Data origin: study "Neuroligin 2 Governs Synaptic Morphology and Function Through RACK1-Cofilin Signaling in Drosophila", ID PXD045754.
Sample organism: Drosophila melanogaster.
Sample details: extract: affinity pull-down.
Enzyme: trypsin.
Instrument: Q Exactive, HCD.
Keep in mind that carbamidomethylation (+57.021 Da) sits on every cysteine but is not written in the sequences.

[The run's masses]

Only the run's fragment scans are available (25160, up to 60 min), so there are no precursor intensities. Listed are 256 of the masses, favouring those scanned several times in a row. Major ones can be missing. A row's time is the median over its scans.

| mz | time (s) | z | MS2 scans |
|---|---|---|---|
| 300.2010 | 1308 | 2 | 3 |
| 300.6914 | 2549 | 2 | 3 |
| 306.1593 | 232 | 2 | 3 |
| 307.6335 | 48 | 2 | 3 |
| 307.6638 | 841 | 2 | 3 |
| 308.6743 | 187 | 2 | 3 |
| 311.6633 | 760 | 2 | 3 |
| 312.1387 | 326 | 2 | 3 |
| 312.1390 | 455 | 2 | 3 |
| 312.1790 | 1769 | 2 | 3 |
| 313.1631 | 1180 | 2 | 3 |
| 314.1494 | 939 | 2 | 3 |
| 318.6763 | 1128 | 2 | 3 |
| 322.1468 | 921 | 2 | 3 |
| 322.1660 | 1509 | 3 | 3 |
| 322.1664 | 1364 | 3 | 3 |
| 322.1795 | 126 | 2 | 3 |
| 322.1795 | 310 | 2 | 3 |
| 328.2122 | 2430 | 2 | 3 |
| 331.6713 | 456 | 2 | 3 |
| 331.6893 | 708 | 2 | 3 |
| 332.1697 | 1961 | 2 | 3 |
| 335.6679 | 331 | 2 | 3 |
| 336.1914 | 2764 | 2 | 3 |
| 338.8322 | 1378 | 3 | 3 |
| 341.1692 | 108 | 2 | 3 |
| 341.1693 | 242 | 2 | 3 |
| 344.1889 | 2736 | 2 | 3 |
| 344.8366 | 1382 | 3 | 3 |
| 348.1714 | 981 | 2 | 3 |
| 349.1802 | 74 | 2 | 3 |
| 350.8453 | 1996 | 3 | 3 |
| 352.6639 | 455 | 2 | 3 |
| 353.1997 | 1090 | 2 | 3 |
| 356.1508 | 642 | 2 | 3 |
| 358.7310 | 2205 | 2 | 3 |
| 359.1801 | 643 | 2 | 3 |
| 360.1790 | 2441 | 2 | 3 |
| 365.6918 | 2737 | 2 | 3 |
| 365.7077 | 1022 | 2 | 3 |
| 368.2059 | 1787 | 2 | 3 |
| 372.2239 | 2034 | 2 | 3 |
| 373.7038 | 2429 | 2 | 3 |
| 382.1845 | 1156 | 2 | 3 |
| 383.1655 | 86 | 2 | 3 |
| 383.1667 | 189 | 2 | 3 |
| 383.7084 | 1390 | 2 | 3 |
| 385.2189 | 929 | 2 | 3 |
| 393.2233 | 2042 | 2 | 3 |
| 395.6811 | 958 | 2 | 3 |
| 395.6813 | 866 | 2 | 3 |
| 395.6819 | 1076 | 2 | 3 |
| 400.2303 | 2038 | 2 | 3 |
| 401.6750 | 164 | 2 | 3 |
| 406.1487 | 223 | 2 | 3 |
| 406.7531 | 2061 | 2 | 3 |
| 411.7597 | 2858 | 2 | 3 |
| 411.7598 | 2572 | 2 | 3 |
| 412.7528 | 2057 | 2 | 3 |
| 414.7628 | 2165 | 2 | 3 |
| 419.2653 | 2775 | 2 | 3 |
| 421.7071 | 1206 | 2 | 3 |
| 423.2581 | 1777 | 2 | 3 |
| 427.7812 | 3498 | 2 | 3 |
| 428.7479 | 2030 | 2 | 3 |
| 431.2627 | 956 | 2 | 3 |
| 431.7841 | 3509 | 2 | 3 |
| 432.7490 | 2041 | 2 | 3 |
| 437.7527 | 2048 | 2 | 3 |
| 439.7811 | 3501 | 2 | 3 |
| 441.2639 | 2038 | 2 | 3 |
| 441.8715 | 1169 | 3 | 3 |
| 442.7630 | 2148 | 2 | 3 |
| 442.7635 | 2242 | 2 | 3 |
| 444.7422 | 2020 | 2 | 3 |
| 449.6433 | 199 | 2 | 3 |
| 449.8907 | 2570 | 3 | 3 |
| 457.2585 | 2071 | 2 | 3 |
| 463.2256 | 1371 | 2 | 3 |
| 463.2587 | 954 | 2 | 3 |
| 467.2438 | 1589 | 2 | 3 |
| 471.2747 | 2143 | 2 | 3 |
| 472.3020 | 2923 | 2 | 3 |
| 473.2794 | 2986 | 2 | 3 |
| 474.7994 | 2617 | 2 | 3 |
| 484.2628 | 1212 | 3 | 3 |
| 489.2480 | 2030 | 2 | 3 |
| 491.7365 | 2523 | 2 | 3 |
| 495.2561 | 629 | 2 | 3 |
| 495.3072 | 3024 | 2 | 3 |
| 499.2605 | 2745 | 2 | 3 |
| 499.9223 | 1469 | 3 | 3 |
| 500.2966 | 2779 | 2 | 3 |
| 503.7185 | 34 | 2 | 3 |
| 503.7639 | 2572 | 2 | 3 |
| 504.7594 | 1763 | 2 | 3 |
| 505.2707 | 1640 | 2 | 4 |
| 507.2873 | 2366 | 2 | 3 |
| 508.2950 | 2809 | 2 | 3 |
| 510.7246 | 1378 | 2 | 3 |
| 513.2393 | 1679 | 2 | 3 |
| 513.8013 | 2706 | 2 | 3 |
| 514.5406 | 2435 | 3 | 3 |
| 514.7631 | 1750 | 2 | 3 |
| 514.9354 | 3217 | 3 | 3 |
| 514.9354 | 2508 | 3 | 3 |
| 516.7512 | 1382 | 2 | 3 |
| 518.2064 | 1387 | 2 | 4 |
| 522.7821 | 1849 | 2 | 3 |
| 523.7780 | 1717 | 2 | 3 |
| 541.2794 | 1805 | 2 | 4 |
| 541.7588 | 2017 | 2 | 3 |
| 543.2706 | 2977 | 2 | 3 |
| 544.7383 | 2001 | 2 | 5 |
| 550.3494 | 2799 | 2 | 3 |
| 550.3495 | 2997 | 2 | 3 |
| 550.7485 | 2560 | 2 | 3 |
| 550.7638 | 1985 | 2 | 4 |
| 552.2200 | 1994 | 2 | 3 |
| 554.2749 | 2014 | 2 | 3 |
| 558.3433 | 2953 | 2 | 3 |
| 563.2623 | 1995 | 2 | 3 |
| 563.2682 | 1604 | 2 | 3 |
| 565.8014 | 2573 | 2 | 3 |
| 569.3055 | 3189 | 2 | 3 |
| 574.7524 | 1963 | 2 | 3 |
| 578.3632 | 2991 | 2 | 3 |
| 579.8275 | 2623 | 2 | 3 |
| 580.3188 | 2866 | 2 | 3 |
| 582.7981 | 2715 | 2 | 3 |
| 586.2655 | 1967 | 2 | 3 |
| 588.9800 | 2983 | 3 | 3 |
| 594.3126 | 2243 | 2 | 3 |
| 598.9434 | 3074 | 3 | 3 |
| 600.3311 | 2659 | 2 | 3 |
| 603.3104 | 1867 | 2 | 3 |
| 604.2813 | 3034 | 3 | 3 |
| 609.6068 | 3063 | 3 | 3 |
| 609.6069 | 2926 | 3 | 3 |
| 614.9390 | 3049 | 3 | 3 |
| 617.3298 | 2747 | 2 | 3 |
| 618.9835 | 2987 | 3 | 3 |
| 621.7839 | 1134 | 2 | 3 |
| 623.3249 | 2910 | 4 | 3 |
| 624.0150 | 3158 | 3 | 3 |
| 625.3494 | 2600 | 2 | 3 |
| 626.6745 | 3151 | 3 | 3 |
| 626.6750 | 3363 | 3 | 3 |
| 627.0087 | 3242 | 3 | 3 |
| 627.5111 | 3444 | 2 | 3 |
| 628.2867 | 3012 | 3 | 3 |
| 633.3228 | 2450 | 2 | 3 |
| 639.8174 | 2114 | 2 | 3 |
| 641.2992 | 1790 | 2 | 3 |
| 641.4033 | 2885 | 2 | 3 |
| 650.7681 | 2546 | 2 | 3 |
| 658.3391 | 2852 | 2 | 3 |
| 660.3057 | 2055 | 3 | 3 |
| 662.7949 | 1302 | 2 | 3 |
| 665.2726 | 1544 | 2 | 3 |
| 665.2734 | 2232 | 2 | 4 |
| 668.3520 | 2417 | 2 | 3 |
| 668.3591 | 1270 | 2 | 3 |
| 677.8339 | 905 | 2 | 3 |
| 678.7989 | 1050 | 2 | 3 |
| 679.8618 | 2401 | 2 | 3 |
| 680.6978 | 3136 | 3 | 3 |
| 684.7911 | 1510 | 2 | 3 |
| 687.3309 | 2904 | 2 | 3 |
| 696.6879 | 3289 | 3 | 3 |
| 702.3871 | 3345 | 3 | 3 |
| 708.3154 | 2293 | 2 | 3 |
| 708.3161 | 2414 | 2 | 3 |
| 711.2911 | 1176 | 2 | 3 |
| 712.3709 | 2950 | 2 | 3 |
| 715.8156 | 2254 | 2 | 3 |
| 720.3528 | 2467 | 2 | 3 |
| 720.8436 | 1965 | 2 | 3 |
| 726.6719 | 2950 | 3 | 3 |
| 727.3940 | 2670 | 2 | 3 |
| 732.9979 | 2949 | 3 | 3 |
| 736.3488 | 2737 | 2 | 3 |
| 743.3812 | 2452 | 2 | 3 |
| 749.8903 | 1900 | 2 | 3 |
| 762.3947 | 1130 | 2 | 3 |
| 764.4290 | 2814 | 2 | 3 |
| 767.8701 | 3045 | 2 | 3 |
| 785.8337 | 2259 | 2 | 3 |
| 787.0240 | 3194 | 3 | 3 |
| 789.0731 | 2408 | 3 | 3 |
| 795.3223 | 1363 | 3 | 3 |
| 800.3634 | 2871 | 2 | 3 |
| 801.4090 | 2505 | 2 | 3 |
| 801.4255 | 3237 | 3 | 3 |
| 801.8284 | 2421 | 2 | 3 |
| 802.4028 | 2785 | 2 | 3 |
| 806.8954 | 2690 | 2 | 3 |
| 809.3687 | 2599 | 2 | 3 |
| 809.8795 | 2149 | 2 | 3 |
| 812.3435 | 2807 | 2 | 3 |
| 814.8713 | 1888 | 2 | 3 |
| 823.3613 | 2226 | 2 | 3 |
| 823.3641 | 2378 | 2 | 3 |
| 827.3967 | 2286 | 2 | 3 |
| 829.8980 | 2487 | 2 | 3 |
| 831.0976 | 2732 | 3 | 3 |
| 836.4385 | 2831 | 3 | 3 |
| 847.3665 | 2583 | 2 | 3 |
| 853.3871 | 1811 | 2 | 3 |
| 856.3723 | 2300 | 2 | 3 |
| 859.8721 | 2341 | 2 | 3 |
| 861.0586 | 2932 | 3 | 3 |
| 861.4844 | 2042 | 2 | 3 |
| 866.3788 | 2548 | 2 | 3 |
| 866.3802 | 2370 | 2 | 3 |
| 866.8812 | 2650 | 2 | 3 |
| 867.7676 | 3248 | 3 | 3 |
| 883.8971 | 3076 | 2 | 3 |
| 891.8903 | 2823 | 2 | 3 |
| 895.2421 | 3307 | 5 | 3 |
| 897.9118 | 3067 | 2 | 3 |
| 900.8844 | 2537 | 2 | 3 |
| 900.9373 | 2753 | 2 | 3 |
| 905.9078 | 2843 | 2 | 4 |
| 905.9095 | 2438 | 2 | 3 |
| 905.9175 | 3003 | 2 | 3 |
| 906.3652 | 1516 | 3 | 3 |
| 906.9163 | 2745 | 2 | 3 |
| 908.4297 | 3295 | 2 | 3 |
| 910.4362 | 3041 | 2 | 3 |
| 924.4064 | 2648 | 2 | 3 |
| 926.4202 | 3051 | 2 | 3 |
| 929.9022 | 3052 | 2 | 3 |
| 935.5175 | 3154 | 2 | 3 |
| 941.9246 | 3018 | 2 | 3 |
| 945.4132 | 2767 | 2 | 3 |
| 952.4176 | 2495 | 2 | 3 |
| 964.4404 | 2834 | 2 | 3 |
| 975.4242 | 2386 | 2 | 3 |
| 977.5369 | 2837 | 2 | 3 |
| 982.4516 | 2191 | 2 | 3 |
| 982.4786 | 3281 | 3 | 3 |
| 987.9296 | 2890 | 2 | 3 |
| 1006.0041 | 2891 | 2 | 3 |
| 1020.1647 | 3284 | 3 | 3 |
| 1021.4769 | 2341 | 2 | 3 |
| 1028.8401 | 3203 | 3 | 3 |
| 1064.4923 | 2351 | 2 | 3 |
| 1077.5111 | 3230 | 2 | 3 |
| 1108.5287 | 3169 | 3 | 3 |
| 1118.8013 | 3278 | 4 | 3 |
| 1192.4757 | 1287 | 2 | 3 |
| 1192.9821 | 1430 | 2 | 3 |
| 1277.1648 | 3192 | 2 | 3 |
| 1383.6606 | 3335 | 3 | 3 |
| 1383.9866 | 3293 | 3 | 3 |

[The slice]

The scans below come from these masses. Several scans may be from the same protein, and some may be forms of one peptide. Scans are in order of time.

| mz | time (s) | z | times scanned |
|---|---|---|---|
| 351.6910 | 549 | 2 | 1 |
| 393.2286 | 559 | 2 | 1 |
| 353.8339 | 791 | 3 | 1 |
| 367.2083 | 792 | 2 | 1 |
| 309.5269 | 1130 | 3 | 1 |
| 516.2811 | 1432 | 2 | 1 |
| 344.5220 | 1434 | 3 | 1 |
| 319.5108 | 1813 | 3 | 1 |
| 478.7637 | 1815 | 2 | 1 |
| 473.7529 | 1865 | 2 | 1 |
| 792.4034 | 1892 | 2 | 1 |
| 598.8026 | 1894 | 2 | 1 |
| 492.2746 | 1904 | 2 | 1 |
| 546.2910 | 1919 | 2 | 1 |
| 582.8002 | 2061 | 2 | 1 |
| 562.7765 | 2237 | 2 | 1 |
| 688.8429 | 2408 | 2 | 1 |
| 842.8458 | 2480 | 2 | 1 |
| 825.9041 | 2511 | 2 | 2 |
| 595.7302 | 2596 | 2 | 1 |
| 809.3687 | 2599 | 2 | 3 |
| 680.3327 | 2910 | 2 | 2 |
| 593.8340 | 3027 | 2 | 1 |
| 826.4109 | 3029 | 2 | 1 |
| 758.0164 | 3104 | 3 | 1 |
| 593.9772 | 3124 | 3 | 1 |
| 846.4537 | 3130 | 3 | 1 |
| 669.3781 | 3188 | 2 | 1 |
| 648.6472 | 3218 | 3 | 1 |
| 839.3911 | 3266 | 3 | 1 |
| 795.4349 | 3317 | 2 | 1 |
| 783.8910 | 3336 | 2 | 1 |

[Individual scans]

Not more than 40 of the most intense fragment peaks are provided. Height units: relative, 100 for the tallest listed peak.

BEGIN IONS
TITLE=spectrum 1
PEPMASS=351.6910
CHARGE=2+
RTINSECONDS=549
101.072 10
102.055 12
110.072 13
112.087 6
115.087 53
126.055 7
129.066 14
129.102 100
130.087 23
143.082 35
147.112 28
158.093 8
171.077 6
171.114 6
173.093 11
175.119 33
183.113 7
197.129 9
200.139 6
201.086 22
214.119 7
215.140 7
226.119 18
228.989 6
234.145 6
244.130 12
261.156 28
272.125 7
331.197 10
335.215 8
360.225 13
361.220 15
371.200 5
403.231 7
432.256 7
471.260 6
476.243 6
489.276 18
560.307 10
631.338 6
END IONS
Explained peaks: 102.055 imm. E | 115.087 a2 | 129.102 y1-H2O | 130.087 y1-NH3 | 143.082 b2 | 147.112 y1 | 214.119 b3 | 244.130 y2-NH3 | 261.156 y2 | 272.125 internal AAE | 360.225 y3 | 471.260 y4-H2O | 560.307 y5 | 631.338 y6
Suggested sequence: AAAEVNK (99%)

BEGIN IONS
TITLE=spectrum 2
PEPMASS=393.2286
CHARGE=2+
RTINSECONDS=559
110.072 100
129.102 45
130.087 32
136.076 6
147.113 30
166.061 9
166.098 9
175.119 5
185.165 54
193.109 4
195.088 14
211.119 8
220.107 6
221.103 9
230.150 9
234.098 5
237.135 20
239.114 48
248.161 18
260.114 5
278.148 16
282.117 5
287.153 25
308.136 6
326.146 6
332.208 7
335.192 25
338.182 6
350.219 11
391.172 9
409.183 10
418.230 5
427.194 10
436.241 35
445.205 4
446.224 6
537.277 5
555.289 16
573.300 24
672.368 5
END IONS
Explained peaks: 110.072 imm. H | 129.102 y1-H2O | 130.087 y1-NH3 | 147.113 y1 | 185.165 a2 | 211.119 internal HT-CO | 221.103 internal HT-H2O | 230.150 y2-H2O | 237.135 internal VH | 239.114 internal HT | 248.161 y2 | 278.148 y5-H2O++ | 287.153 y5++ | 308.136 internal HTS-H2O | 326.146 internal HTS | 332.208 b3-H2O | 335.192 y3 | 338.182 internal VHT | 350.219 b3 | 418.230 y4-H2O | 427.194 internal HTST | 436.241 y4 | 555.289 y5-H2O | 573.300 y5 | 672.368 y6
Suggested sequence: LVHTSTK (99%)

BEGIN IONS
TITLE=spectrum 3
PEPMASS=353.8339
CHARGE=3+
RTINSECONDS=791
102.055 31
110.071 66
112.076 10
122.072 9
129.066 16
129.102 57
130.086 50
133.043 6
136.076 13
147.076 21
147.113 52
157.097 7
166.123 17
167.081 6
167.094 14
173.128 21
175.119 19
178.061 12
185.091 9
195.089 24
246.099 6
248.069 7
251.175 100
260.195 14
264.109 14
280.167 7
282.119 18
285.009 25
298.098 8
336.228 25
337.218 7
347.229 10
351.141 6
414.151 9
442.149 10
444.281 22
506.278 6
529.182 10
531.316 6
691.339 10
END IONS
Explained peaks: 110.071 imm. H | 129.102 y1-H2O | 130.086 y1-NH3 | 133.043 imm. C(cam) | 147.076 a2 | 147.113 y1 | 260.195 y2 | 264.109 internal SGH-H2O | 282.119 internal SGH | 347.229 y3 | 351.141 b4-H2O | 442.149 internal SGHC | 444.281 y4 | 529.182 b5 | 531.316 y5 | 691.339 y6
Suggested sequence: SSGHCSPSLK (99%)

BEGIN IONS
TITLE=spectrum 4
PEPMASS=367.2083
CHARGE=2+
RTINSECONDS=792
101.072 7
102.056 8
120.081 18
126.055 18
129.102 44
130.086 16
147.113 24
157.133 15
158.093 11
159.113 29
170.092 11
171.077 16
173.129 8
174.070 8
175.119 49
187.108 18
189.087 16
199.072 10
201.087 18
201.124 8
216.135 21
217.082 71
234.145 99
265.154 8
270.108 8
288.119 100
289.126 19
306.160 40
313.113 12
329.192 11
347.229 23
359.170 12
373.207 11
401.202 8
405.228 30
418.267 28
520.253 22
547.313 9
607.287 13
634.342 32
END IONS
Explained peaks: 102.056 imm. E | 129.102 y1-H2O | 130.086 y1-NH3 | 147.113 y1 | 159.113 a2 | 187.108 b2 | 201.124 y4-NH3++ | 216.135 y2-H2O | 234.145 y2 | 265.154 y5-H2O++ | 270.108 internal SEA-H2O | 288.119 internal SEA | 347.229 y3 | 401.202 internal SEAI | 418.267 y4 | 547.313 y5 | 634.342 y6
Suggested sequence: VSEAISK (99%)

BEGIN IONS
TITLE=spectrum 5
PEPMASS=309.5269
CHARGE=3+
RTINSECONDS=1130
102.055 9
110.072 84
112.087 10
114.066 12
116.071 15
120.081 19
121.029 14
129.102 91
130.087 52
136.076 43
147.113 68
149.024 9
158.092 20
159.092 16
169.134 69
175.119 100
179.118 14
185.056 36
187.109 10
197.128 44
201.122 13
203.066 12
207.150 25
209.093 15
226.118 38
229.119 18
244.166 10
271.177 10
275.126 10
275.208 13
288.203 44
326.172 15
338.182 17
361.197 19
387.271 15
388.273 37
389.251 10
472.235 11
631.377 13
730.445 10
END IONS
Explained peaks: 102.055 imm. E | 129.102 y1-H2O | 130.087 y1-NH3 | 147.113 y1 | 169.134 a2 | 179.118 b2-H2O | 197.128 b2 | 275.208 y2 | 326.172 internal PVE | 389.251 y3 | 631.377 y5 | 730.445 y6
Suggested sequence: VPVEINKK (98%)

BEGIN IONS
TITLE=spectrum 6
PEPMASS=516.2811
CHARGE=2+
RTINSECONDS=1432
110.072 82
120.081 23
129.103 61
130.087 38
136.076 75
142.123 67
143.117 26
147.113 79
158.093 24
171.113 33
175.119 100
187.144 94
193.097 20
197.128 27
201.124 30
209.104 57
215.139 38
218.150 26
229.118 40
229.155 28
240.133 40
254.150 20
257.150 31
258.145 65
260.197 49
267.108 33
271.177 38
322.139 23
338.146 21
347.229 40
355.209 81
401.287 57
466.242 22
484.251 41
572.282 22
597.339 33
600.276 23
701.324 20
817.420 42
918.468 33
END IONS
Explained peaks: 110.072 imm. H | 129.103 y1-H2O | 130.087 y1-NH3 | 136.076 imm. Y | 147.113 y1 | 187.144 a2 | 197.128 b2-H2O | 201.124 y2-NH3 | 209.104 internal HA | 215.139 b2 | 218.150 y2 | 254.150 b3-H2O | 267.108 internal EH | 322.139 internal TGY | 338.146 internal EHA | 355.209 y3 | 466.242 y4-H2O | 484.251 y4 | 597.339 y5 | 817.420 y7 | 918.468 y8
Suggested sequence: ITGYIEHAK (99%)

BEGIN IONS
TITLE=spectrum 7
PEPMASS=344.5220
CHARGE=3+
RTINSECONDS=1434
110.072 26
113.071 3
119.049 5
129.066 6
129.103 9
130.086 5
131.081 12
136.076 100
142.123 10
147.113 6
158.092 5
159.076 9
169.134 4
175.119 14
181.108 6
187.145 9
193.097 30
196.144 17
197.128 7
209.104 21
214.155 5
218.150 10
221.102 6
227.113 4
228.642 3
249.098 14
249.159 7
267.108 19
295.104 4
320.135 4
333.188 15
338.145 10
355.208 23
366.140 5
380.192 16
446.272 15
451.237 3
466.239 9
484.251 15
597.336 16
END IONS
Same neutral mass as scan 6, at another charge and at about the same time. The peaks in common include scan 6's y1, y2, y3, y4 and y5.
Explained peaks: 110.072 imm. H | 129.103 y1-H2O | 130.086 y1-NH3 | 131.081 internal TG-CO | 136.076 imm. Y | 147.113 y1 | 159.076 internal TG | 181.108 internal HA-CO | 187.145 a2 | 197.128 b2-H2O | 209.104 internal HA | 218.150 y2 | 249.098 internal EH-H2O | 267.108 internal EH | 320.135 internal EHA-H2O | 338.145 internal EHA | 355.208 y3 | 380.192 internal IEH | 466.239 y4-H2O | 484.251 y4 | 597.336 y5
Suggested sequence: ITGYIEHAK (99%)

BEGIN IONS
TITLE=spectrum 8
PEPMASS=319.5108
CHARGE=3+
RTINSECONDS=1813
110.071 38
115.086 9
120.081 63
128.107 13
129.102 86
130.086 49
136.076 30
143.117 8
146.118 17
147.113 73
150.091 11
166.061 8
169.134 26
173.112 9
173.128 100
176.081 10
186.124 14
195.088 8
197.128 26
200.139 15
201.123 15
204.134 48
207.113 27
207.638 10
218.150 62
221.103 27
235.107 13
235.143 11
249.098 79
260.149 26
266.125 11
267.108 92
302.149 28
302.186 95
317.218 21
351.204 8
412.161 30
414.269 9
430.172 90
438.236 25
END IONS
Explained peaks: 110.071 imm. H | 129.102 y1-H2O | 130.086 y1-NH3 | 136.076 imm. Y | 147.113 y1 | 169.134 internal PV-CO | 197.128 internal PV | 200.139 y2-H2O | 201.123 y2-NH3 | 207.638 y4++ | 218.150 y2 | 249.098 b2-H2O | 267.108 b2 | 317.218 y3 | 412.161 b3-H2O | 414.269 y4 | 430.172 b3
Suggested sequence: EHYLPVAK (99%)

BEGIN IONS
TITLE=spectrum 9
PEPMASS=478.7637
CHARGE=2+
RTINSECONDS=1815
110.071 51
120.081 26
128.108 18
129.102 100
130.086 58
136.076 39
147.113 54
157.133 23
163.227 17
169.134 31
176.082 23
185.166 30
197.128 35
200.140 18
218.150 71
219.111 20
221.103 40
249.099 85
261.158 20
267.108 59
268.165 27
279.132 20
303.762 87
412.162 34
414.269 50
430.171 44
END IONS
Same neutral mass as scan 8, in a different charge state and at about the same time. Recurring here: that scan's b2, b3, y1, y2 and y4.
Explained peaks: 110.071 imm. H | 129.102 y1-H2O | 130.086 y1-NH3 | 136.076 imm. Y | 147.113 y1 | 169.134 internal PV-CO | 197.128 internal PV | 200.140 y2-H2O | 218.150 y2 | 249.099 b2-H2O | 267.108 b2 | 268.165 internal PVA | 412.162 b3-H2O | 414.269 y4 | 430.171 b3
Suggested sequence: EHYLPVAK (98%)

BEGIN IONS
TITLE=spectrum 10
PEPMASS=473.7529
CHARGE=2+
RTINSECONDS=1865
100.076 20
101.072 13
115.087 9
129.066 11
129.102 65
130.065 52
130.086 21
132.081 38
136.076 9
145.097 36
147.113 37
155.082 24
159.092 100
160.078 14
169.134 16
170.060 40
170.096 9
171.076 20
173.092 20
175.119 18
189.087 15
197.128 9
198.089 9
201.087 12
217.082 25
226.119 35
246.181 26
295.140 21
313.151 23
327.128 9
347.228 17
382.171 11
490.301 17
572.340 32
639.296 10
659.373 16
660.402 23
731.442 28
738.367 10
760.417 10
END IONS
Explained peaks: 101.072 imm. Q | 129.102 y1-H2O | 130.086 y1-NH3 | 147.113 y1 | 159.092 imm. W | 295.140 internal SPQ-H2O | 313.151 internal SPQ | 347.228 y3 | 572.340 y5 | 659.373 y6 | 760.417 y7
Suggested sequence: WTSPQSIK (99%)

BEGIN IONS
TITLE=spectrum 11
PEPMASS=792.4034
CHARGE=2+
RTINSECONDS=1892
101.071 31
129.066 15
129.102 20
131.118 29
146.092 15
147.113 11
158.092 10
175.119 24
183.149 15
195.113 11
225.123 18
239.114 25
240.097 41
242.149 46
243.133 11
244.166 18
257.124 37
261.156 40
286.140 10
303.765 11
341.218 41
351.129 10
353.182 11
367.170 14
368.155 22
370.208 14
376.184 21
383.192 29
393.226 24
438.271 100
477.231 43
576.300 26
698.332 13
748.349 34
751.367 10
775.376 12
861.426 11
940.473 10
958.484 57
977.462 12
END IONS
Explained peaks: 101.071 imm. Q | 129.102 y1-H2O | 147.113 y1 | 225.123 b2-NH3 | 242.149 b2 | 261.156 y3 | 286.140 internal LGD | 353.182 b3-NH3 | 370.208 b3 | 376.184 y4 | 383.192 internal PLGD | 477.231 y5 | 576.300 y6 | 748.349 y8 | 861.426 y9 | 940.473 y10-H2O | 958.484 y10
Suggested sequence: LQQQQPLGDVTDGGK (99%)

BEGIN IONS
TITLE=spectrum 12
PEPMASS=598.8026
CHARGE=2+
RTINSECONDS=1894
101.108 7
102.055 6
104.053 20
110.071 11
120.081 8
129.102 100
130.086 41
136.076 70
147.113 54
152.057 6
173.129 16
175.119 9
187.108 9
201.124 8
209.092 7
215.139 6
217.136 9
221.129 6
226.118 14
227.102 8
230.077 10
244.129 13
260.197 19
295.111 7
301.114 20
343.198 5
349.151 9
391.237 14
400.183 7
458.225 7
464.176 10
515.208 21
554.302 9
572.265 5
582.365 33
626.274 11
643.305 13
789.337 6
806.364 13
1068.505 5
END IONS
Explained peaks: 101.108 a1 | 104.053 imm. M | 129.102 y1-H2O | 130.086 y1-NH3 | 136.076 imm. Y | 147.113 y1 | 226.118 b2-H2O | 227.102 b2-NH3 | 230.077 internal DN | 244.129 b2 | 260.197 y2 | 295.111 internal YM | 301.114 internal DNA | 343.198 b3 | 349.151 internal NAY | 391.237 y3 | 400.183 internal VDNA | 458.225 b4 | 464.176 internal DNAY | 554.302 y4 | 572.265 b5 | 626.274 b6-NH3 | 643.305 b6 | 789.337 b7-NH3 | 806.364 b7 | 1068.505 y9
Suggested sequence: KDVDNAYMIK (99%)

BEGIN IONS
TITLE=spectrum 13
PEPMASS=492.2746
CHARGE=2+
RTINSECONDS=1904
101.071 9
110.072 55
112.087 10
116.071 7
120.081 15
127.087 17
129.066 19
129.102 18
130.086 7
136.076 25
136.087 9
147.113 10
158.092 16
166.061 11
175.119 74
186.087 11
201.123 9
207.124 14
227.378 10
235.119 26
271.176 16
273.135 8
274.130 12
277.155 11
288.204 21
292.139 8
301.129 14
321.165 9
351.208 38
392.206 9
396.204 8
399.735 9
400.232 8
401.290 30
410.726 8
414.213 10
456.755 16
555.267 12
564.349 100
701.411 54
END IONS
Explained peaks: 101.071 a2 | 110.072 imm. H | 112.087 imm. R-NH3 | 129.066 b2 | 136.076 imm. Y | 158.092 a3 | 175.119 y1 | 186.087 b3 | 207.124 internal PH-CO | 235.119 internal PH | 271.176 y2-NH3 | 273.135 internal HY-CO | 277.155 internal YI | 288.204 y2 | 292.139 b6++ | 301.129 internal HY | 351.208 y5++ | 399.735 y6++ | 401.290 y3 | 414.213 internal HYI | 456.755 y8++ | 564.349 y4 | 701.411 y5
Suggested sequence: AGGPHYILR (99%)

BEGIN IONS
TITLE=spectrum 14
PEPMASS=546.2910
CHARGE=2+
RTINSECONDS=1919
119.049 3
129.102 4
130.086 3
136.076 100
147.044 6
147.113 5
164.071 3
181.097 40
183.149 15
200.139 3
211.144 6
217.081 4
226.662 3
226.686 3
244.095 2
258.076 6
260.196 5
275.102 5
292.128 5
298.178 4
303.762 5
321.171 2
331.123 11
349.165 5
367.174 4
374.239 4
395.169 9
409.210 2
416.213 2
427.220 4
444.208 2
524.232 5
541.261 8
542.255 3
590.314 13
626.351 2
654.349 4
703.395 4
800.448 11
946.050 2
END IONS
Explained peaks: 129.102 y1-H2O | 130.086 y1-NH3 | 136.076 imm. Y | 147.113 y1 | 183.149 internal PI-CO | 211.144 internal PI | 217.081 internal SE | 260.196 y2 | 275.102 b2-NH3 | 292.128 b2 | 298.178 internal PIS | 331.123 internal SEN | 374.239 y3 | 427.220 internal PISE | 444.208 internal ISEN | 541.261 internal PISEN | 590.314 y5 | 654.349 internal PISENI | 703.395 y6 | 800.448 y7
Suggested sequence: YQPISENIK (99%)

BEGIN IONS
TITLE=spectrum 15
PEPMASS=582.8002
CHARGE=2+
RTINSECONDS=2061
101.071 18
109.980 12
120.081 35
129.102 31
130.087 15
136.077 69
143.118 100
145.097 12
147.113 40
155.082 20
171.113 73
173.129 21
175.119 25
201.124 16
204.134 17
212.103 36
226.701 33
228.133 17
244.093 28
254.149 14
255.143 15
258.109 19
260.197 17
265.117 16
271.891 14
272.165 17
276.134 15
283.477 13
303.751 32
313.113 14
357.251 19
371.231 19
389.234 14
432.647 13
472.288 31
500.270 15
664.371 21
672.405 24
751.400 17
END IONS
Explained peaks: 101.071 imm. Q | 120.081 imm. F | 129.102 y1-H2O | 130.087 y1-NH3 | 143.118 a2 | 147.113 y1 | 171.113 b2 | 260.197 y2 | 371.231 y3-H2O | 500.270 y4-NH3 | 664.371 y5 | 751.400 y6
Suggested sequence: VANESFQELK (99%)

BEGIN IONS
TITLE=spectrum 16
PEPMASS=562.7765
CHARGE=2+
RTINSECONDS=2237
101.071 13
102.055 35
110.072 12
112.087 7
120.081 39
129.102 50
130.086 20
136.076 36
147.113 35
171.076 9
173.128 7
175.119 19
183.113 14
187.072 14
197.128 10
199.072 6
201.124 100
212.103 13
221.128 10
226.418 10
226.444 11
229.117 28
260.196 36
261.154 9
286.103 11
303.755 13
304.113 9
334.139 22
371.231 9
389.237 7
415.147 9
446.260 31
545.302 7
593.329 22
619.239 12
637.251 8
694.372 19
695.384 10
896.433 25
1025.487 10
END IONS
Explained peaks: 102.055 imm. E | 120.081 imm. F | 129.102 y1-H2O | 130.086 y1-NH3 | 147.113 y1 | 187.072 internal GE | 201.124 a2 | 229.117 b2 | 260.196 y2 | 286.103 internal SDT-H2O | 304.113 internal SDT | 334.139 internal FGE | 371.231 y3-H2O | 389.237 y3 | 446.260 y4 | 593.329 y5 | 694.372 y6 | 896.433 y8 | 1025.487 y9
Suggested sequence: VESDTFGELK (99%)

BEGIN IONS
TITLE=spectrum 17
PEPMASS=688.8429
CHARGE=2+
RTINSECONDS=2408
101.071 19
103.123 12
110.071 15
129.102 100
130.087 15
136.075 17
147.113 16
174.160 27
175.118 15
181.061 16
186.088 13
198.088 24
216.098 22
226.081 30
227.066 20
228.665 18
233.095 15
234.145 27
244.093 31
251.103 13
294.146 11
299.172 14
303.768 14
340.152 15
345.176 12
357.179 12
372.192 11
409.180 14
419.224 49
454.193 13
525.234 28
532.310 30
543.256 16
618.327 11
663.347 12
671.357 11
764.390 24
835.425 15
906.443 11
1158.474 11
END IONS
Explained peaks: 101.071 a1 | 129.102 y1-H2O | 130.087 y1-NH3 | 147.113 y1 | 186.088 internal NA | 216.098 a2 | 226.081 b2-H2O | 227.066 b2-NH3 | 233.095 internal TM | 234.145 y2 | 244.093 b2 | 299.172 internal LNA | 340.152 b3-NH3 | 345.176 y3-NH3 | 357.179 b3 | 419.224 y4 | 454.193 b4-NH3 | 525.234 b5-NH3 | 532.310 y5 | 663.347 y6 | 764.390 y7 | 835.425 y8
Suggested sequence: QDLNAATMLGQSK (99%)

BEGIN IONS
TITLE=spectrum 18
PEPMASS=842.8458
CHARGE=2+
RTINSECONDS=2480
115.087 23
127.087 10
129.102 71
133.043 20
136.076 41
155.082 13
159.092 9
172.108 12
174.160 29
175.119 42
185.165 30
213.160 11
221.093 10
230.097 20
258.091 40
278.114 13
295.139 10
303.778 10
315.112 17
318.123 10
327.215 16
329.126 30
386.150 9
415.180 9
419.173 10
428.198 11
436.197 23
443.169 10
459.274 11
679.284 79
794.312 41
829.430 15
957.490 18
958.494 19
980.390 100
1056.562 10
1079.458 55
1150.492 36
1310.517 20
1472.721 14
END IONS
Explained peaks: 127.087 internal GP-CO | 133.043 imm. C(cam) | 136.076 imm. Y | 155.082 internal GP | 159.092 imm. W | 175.119 y1 | 221.093 b2 | 230.097 internal PC-CO | 258.091 internal PC | 278.114 b3 | 315.112 internal GPC | 318.123 y2-NH3 | 329.126 internal PCA | 386.150 internal GPCA | 419.173 y3-NH3 | 428.198 internal PCAV | 436.197 y3 | 679.284 y5 | 794.312 y6 | 980.390 y7 | 1079.458 y8 | 1150.492 y9 | 1310.517 y10
Suggested sequence: YGGPCAVWDNETCR (99%)

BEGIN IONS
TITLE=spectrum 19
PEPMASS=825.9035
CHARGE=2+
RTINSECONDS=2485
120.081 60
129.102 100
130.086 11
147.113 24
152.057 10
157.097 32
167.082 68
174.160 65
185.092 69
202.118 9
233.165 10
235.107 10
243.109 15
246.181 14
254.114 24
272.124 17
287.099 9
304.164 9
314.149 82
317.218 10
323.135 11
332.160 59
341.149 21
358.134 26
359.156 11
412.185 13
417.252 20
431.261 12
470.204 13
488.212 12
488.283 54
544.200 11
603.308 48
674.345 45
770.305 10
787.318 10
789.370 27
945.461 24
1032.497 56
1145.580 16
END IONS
Explained peaks: 120.081 imm. F | 129.102 y1-H2O | 130.086 y1-NH3 | 147.113 y1 | 157.097 internal GV | 167.082 internal SP-H2O | 185.092 internal SP | 235.107 internal SF | 243.109 internal GNA | 246.181 y2 | 254.114 b3-H2O | 272.124 b3 | 287.099 internal N(deam)GN | 314.149 internal PSF-H2O | 317.218 y3 | 332.160 internal PSF | 341.149 b4-H2O | 358.134 internal AN(deam)GN | 359.156 b4 | 431.261 y4 | 488.212 b5-H2O | 488.283 y5 | 603.308 y6 | 674.345 y7 | 789.370 y8 | 945.461 y10 | 1032.497 y11 | 1145.580 y12
Suggested sequence: SSPSFISGVDAN(deam)GNAVK (95%)

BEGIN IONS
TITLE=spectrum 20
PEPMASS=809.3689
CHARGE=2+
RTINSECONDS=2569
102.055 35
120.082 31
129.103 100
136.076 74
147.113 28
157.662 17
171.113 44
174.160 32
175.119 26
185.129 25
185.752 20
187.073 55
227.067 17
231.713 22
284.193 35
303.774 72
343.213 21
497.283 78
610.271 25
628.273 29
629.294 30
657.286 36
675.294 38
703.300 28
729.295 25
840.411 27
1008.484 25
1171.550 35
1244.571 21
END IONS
Explained peaks: nothing assigned
Suggested sequence: no reliable match

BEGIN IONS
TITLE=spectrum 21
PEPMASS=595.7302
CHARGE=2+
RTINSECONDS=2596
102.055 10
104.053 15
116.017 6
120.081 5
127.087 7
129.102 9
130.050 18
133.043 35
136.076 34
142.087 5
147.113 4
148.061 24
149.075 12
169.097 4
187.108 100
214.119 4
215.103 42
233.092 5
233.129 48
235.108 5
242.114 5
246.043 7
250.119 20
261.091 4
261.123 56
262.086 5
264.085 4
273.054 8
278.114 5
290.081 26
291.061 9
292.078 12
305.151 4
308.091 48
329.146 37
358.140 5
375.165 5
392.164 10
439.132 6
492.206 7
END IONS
Explained peaks: 102.055 imm. E | 104.053 imm. M | 130.050 y1-H2O | 133.043 imm. C(cam) | 136.076 imm. Y | 148.061 y1 | 187.108 a2 | 214.119 internal VN | 215.103 b2 | 233.129 internal YP-CO | 250.119 internal NY-CO | 261.123 internal YP | 264.085 internal MC-CO | 278.114 internal NY | 290.081 y2-H2O | 292.078 internal MC | 308.091 y2 | 329.146 b3 | 375.165 internal NYP | 392.164 internal PYM | 439.132 y3 | 492.206 b4
Suggested sequence: DVNYPYMCE (90%)

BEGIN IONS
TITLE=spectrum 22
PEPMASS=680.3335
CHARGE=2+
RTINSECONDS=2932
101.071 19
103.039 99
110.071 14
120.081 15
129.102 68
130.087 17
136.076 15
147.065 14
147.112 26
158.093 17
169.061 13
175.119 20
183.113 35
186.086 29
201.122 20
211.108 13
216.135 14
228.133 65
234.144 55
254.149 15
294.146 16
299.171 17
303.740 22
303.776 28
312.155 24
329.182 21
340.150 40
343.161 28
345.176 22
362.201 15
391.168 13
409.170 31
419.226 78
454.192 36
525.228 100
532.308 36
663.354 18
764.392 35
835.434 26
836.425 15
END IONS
Against scan 17, this peptide measures about 17.02 Da lighter. The peaks in common include scan 17's y1, y2, y4, y5, y6, y7 and y8. Shifted by that mass: that scan's b3 to 340.150.
Explained peaks: 101.071 imm. Q | 129.102 y1-H2O | 130.087 y1-NH3 | 147.112 y1 | 158.093 internal NA-CO | 186.086 internal NA | 216.135 y2-H2O | 228.133 internal LN | 234.144 y2 | 299.171 internal LNA | 312.155 a3 | 340.150 b3 | 343.161 internal DLN | 345.176 y3-NH3 | 362.201 y3 | 419.226 y4 | 454.192 b4 | 525.228 b5 | 532.308 y5 | 663.354 y6 | 764.392 y7 | 835.434 y8
Suggested sequence: (pyro)-QDLNAATMLGQSK (99%)

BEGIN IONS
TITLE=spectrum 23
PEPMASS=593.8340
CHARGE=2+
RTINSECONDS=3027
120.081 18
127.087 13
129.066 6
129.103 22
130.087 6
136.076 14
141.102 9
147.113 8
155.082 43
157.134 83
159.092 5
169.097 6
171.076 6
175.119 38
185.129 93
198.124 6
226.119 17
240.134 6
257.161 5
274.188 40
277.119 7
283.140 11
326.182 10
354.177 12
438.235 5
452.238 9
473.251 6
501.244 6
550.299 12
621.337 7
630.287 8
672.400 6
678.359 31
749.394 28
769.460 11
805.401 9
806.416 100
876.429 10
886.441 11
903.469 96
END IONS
Explained peaks: 120.081 imm. F | 127.087 internal PG-CO | 129.066 internal GA | 155.082 internal PG | 157.134 a2 | 175.119 y1 | 185.129 b2 | 226.119 internal PGA | 257.161 y2-NH3 | 274.188 y2 | 277.119 internal FE | 283.140 internal PGAG | 354.177 internal PGAGA | 452.238 y9++ | 501.244 internal PGAGAF | 550.299 y4 | 621.337 y5 | 678.359 y6 | 749.394 y7 | 806.416 y8 | 886.441 y9-NH3 | 903.469 y9
Suggested sequence: ALVPGAGAFEVR (99%)

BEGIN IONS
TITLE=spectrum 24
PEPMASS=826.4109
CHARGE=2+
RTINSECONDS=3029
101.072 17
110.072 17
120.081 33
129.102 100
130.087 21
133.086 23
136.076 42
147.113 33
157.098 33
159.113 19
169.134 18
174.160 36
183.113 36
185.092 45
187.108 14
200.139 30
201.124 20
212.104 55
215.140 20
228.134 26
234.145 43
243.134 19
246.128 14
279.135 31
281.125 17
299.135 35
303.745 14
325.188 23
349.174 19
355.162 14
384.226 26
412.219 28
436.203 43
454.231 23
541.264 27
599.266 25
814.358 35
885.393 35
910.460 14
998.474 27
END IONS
Explained peaks: 129.102 y1-H2O | 130.087 y1-NH3 | 136.076 imm. Y | 147.113 y1 | 157.098 a2 | 185.092 b2 | 200.139 internal NL-CO | 212.104 internal PN | 215.140 internal LE-CO | 228.134 internal NL | 234.145 y2 | 243.134 internal LE | 281.125 b3-H2O | 299.135 b3 | 325.188 internal PNL | 349.174 y3 | 384.226 a4 | 412.219 b4 | 436.203 y4 | 454.231 internal PNLE | 541.264 b5 | 599.266 y5 | 814.358 y8 | 885.393 y9 | 998.474 y10
Suggested sequence: SPNLEILAGGTYSDSK (99%)

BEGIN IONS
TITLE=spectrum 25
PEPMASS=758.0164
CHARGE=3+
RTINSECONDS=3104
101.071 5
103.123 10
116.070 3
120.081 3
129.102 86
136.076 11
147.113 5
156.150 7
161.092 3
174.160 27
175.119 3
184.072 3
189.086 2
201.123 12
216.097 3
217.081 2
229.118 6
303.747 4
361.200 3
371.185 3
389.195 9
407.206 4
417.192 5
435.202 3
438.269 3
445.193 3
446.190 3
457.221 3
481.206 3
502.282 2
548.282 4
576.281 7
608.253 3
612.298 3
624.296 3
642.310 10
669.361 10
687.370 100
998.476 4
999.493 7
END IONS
Explained peaks: nothing assigned
Suggested sequence: no reliable match

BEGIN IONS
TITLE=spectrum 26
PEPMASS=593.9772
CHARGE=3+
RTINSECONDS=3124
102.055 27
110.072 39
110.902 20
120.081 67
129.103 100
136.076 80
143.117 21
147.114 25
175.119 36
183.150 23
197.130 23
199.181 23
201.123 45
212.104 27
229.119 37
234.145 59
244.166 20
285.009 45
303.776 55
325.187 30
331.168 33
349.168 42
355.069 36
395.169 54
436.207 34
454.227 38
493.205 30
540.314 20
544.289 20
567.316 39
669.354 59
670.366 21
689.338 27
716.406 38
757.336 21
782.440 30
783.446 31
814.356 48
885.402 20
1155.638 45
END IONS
Against scan 24, the neutral mass is about 128.10 Da heavier. The peaks in common include that scan's y1, y2, y3, y4, y8 and y9. Moved by the same mass: scan 24's b4 to 540.314 (b5 here), b5 to 669.354 (b6 here).
Explained peaks: 102.055 imm. E | 129.103 y1-H2O | 136.076 imm. Y | 147.114 y1 | 234.145 y2 | 325.187 internal PNL | 349.168 y3 | 436.207 y4 | 454.227 internal PNLE | 540.314 b5 | 567.316 internal PNLEI | 669.354 b6 | 757.336 y7 | 782.440 b7 | 814.356 y8 | 885.402 y9
Suggested sequence: KSPNLEILAGGTYSDSK (99%)

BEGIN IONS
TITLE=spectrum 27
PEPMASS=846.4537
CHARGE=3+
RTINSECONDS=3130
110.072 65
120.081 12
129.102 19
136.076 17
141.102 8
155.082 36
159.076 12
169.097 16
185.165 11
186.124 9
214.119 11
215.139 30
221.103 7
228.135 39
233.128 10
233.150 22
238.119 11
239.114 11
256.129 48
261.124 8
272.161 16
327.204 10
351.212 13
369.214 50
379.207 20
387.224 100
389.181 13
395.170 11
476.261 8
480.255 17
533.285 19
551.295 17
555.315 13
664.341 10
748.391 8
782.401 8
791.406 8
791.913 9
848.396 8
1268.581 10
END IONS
Explained peaks: 110.072 imm. H | 141.102 internal AP-CO | 155.082 internal PG | 159.076 internal SA | 169.097 internal AP | 186.124 internal VN-CO | 214.119 internal VN | 215.139 y2-H2O | 221.103 internal HT-H2O | 228.135 internal IN | 233.150 y2 | 238.119 internal PGT-H2O | 239.114 internal HT | 256.129 internal PGT | 272.161 y3-H2O | 351.212 a4 | 369.214 y4-H2O | 379.207 b4 | 387.224 y4 | 476.261 internal PLAGH | 480.255 b5 | 533.285 b6-H2O | 551.295 b6 | 555.315 y6 | 748.391 b16-NH3++ | 791.406 b17-H2O++ | 791.913 b17-NH3++
Suggested sequence: GAIHTAPLAGHINSATSVNVAPAPGTL (60%)

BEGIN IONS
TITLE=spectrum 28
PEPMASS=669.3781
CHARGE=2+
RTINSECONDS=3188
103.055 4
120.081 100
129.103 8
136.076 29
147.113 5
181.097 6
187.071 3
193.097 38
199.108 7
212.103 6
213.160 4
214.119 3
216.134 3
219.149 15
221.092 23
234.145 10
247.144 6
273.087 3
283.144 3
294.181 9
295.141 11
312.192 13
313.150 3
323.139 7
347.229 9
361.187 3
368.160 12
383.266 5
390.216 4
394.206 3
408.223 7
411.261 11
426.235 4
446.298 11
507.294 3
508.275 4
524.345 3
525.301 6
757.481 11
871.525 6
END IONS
Explained peaks: 120.081 imm. F | 129.103 y1-H2O | 136.076 imm. Y | 147.113 y1 | 181.097 internal PT-H2O | 193.097 a2 | 199.108 internal PT | 212.103 internal NP | 213.160 internal IV | 214.119 internal VN | 216.134 y2-H2O | 219.149 internal FV-CO | 221.092 b2 | 234.145 y2 | 247.144 internal FV | 294.181 internal PTI-H2O | 295.141 internal NPT-H2O | 312.192 internal PTI | 313.150 internal NPT | 347.229 y3 | 361.187 internal FVN | 368.160 b3 | 411.261 internal PTIV | 426.235 internal NPTI | 446.298 y4 | 524.345 internal PTIVL | 757.481 y7 | 871.525 y8
Suggested sequence: GYFVNPTIVLSK (99%)

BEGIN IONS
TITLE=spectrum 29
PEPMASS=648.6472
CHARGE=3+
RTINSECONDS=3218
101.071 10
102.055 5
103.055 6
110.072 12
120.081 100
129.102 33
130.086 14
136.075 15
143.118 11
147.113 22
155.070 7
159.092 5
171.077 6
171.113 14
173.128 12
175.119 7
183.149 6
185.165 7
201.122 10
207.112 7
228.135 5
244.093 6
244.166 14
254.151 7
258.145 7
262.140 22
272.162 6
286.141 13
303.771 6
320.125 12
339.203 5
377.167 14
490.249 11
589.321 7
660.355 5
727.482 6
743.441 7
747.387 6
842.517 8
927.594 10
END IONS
Explained peaks: 101.071 imm. Q | 120.081 imm. F | 129.102 y1-H2O | 130.086 y1-NH3 | 143.118 a2 | 147.113 y1 | 171.113 b2 | 228.135 internal VQ | 244.093 internal QD | 258.145 a3 | 262.140 y2 | 286.141 b3 | 377.167 y3 | 490.249 y4 | 589.321 y5 | 660.355 y6 | 747.387 y7
Suggested sequence: IGDVQDFSSFTSAVIDDK (99%)

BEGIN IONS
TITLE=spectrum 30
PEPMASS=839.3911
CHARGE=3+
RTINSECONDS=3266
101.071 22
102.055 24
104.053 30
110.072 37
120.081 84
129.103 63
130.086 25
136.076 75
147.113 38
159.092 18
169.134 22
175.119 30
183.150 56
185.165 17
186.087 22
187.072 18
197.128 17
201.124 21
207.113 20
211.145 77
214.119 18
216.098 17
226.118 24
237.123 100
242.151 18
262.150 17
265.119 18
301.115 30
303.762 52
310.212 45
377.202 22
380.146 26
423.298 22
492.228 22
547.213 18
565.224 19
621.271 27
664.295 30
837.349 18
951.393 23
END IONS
Explained peaks: 102.055 imm. E | 104.053 imm. M | 120.081 imm. F | 129.103 y1-H2O | 130.086 y1-NH3 | 136.076 imm. Y | 147.113 y1 | 169.134 internal VP-CO | 183.150 internal PL-CO | 186.087 internal AN | 187.072 internal DA | 197.128 internal VP | 211.145 internal PL | 214.119 internal NV | 216.098 internal NT | 237.123 a2 | 265.119 b2 | 301.115 internal DAN | 310.212 internal VPL | 377.202 y3 | 380.146 b3 | 423.298 internal PLVL | 492.228 y4 | 547.213 b5-H2O | 565.224 b5 | 621.271 y5 | 664.295 b6 | 837.349 y7 | 951.393 y8
Suggested sequence: TYDANVPLVLMNSFNTDEDTEK (90%)

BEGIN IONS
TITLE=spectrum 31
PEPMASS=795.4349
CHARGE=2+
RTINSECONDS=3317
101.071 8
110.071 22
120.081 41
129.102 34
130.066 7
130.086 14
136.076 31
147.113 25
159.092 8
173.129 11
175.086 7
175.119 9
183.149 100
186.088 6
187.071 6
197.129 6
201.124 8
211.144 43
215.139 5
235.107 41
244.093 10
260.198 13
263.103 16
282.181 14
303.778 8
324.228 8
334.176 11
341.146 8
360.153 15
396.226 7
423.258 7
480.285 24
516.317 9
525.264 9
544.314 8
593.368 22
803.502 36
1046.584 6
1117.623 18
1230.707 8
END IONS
Explained peaks: 120.081 imm. F | 129.102 y1-H2O | 130.086 y1-NH3 | 136.076 imm. Y | 147.113 y1 | 183.149 internal PI-CO | 186.088 internal AN | 211.144 internal PI | 235.107 a2 | 244.093 internal NE | 260.198 y2 | 263.103 b2 | 282.181 internal PIA | 324.228 internal PIL | 334.176 internal LGY | 341.146 internal NEP | 360.153 b3 | 396.226 internal PIAN | 423.258 y3 | 480.285 y4 | 525.264 internal PIANE | 544.314 internal PILGY | 593.368 y5 | 803.502 y7 | 1046.584 y9 | 1117.623 y10 | 1230.707 y11
Suggested sequence: DFPIANEPILGYLK (99%)

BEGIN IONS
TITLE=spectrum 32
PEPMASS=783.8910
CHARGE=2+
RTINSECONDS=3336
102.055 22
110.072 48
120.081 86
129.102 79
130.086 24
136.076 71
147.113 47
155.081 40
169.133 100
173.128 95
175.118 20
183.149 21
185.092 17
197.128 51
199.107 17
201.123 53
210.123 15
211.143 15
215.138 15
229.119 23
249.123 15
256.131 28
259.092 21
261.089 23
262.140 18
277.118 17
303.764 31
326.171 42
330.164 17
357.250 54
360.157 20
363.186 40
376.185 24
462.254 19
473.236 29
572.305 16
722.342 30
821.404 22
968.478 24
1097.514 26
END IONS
Explained peaks: 102.055 imm. E | 120.081 imm. F | 129.102 y1-H2O | 130.086 y1-NH3 | 147.113 y1 | 155.081 b2-H2O | 256.131 b3-H2O | 262.140 y2 | 326.171 internal PVE | 330.164 internal EVT | 360.157 internal VME | 363.186 y3 | 376.185 internal VEF | 462.254 y4 | 473.236 internal PVEF | 572.305 internal PVEFV | 722.342 y6 | 821.404 y7 | 968.478 y8 | 1097.514 y9
Suggested sequence: ATTPVEFVMEVTDK (99%)

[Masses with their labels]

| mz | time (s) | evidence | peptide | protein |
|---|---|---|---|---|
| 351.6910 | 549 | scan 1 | AAAEVNK | Fum1 |
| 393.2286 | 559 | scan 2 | LVHTSTK | P5CDh1 |
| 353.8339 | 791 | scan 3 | SSGHCSPSLK | Drosomycin 5 (B0LUZ3) |
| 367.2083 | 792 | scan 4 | VSEAISK | Fum1 |
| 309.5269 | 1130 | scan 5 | VPVEINKK | CCT6 |
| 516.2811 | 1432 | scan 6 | ITGYIEHAK | P5CDh1 |
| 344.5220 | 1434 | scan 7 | ITGYIEHAK | P5CDh1 |
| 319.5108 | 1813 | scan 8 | EHYLPVAK | Ugp |
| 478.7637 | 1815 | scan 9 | EHYLPVAK | Ugp |
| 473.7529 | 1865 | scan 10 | WTSPQSIK | P5CDh1 |
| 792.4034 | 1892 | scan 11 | LQQQQPLGDVTDGGK | Uncharacterized protein (Q9VZQ7) |
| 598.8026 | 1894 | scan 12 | KDVDNAYMIK | KRT2 of Homo sapiens (or a close relative), a contaminant |
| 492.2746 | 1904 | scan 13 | AGGPHYILR | P5CDh1 |
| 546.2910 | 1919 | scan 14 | YQPISENIK | P5CDh1 |
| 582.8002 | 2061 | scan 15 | VANESFQELK | Neurochondrin |
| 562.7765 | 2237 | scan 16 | VESDTFGELK | Fum1 |
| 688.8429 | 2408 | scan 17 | QDLNAATMLGQSK | P5CDh1 |
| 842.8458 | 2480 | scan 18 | YGGPCAVWDNETCR | Drosomycin 5 (B0LUZ3) |
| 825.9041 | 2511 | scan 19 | SSPSFISGVDAN(deam)GNAVK | Uncharacterized protein (Q9VZQ7) |
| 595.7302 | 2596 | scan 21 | DVNYPYMCE | P5CDh1 |
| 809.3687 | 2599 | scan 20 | no label | - |
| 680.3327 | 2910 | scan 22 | (pyro)-QDLNAATMLGQSK | P5CDh1 |
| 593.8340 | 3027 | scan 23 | ALVPGAGAFEVR | CCT6 |
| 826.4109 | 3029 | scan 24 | SPNLEILAGGTYSDSK | P5CDh1 |
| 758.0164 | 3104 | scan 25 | no label | - |
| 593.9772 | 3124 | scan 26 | KSPNLEILAGGTYSDSK | P5CDh1 |
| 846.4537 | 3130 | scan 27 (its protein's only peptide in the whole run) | GAIHTAPLAGHINSATSVNVAPAPGTL (uncertain) | HL02931p (Q9VLY1), if the peptide is right (rests on one peptide) |
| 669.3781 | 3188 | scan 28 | GYFVNPTIVLSK | P5CDh1 |
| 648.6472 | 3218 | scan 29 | IGDVQDFSSFTSAVIDDK | P5CDh1 |
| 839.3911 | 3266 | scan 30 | TYDANVPLVLMNSFNTDEDTEK | Ugp |
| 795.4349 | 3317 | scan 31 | DFPIANEPILGYLK | P5CDh1 |
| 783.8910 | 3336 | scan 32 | ATTPVEFVMEVTDK | Ugp |

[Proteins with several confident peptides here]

- Scans 1, 4 and 16: 3 peptides of fumarate hydratase (Fum1, Q8SXM1). These scans cover residues 36-45, 86-92 and 100-106 of its 495 residues.
- Scans 2, 6, 7, 10, 13, 14, 17, 21, 22, 24, 26, 28, 29 and 31: 12 peptides of Multifunctional fusion protein (P5CDh1, Q8T3P0). These scans cover residues 38-51, 150-162, 192-200, 388-405, 410-447, 479-485, 542-558 and 566-574 of its 574 residues.
- Scans 3 and 18: 2 peptides of Drosomycin 5 (B0LUZ3). These scans cover residues 32-45 and 54-63 of its 69 residues.
- Scans 5 and 23: 2 peptides of Chaperonin containing TCP1 subunit 6 (CCT6, Q9VXQ5). These scans cover residues 139-146 and 408-419 of its 533 residues.
- Scans 8, 9, 30 and 32: 3 peptides of UTP--glucose-1-phosphate uridylyltransferase (Ugp, Q9VSW2). These scans cover residues 156-177, 203-210 and 276-289 of its 513 residues.
- Scans 11 and 19: 2 peptides of Uncharacterized protein (Dmel\CG14961, Q9VZQ7). These scans cover residues 501-532 of its 914 residues.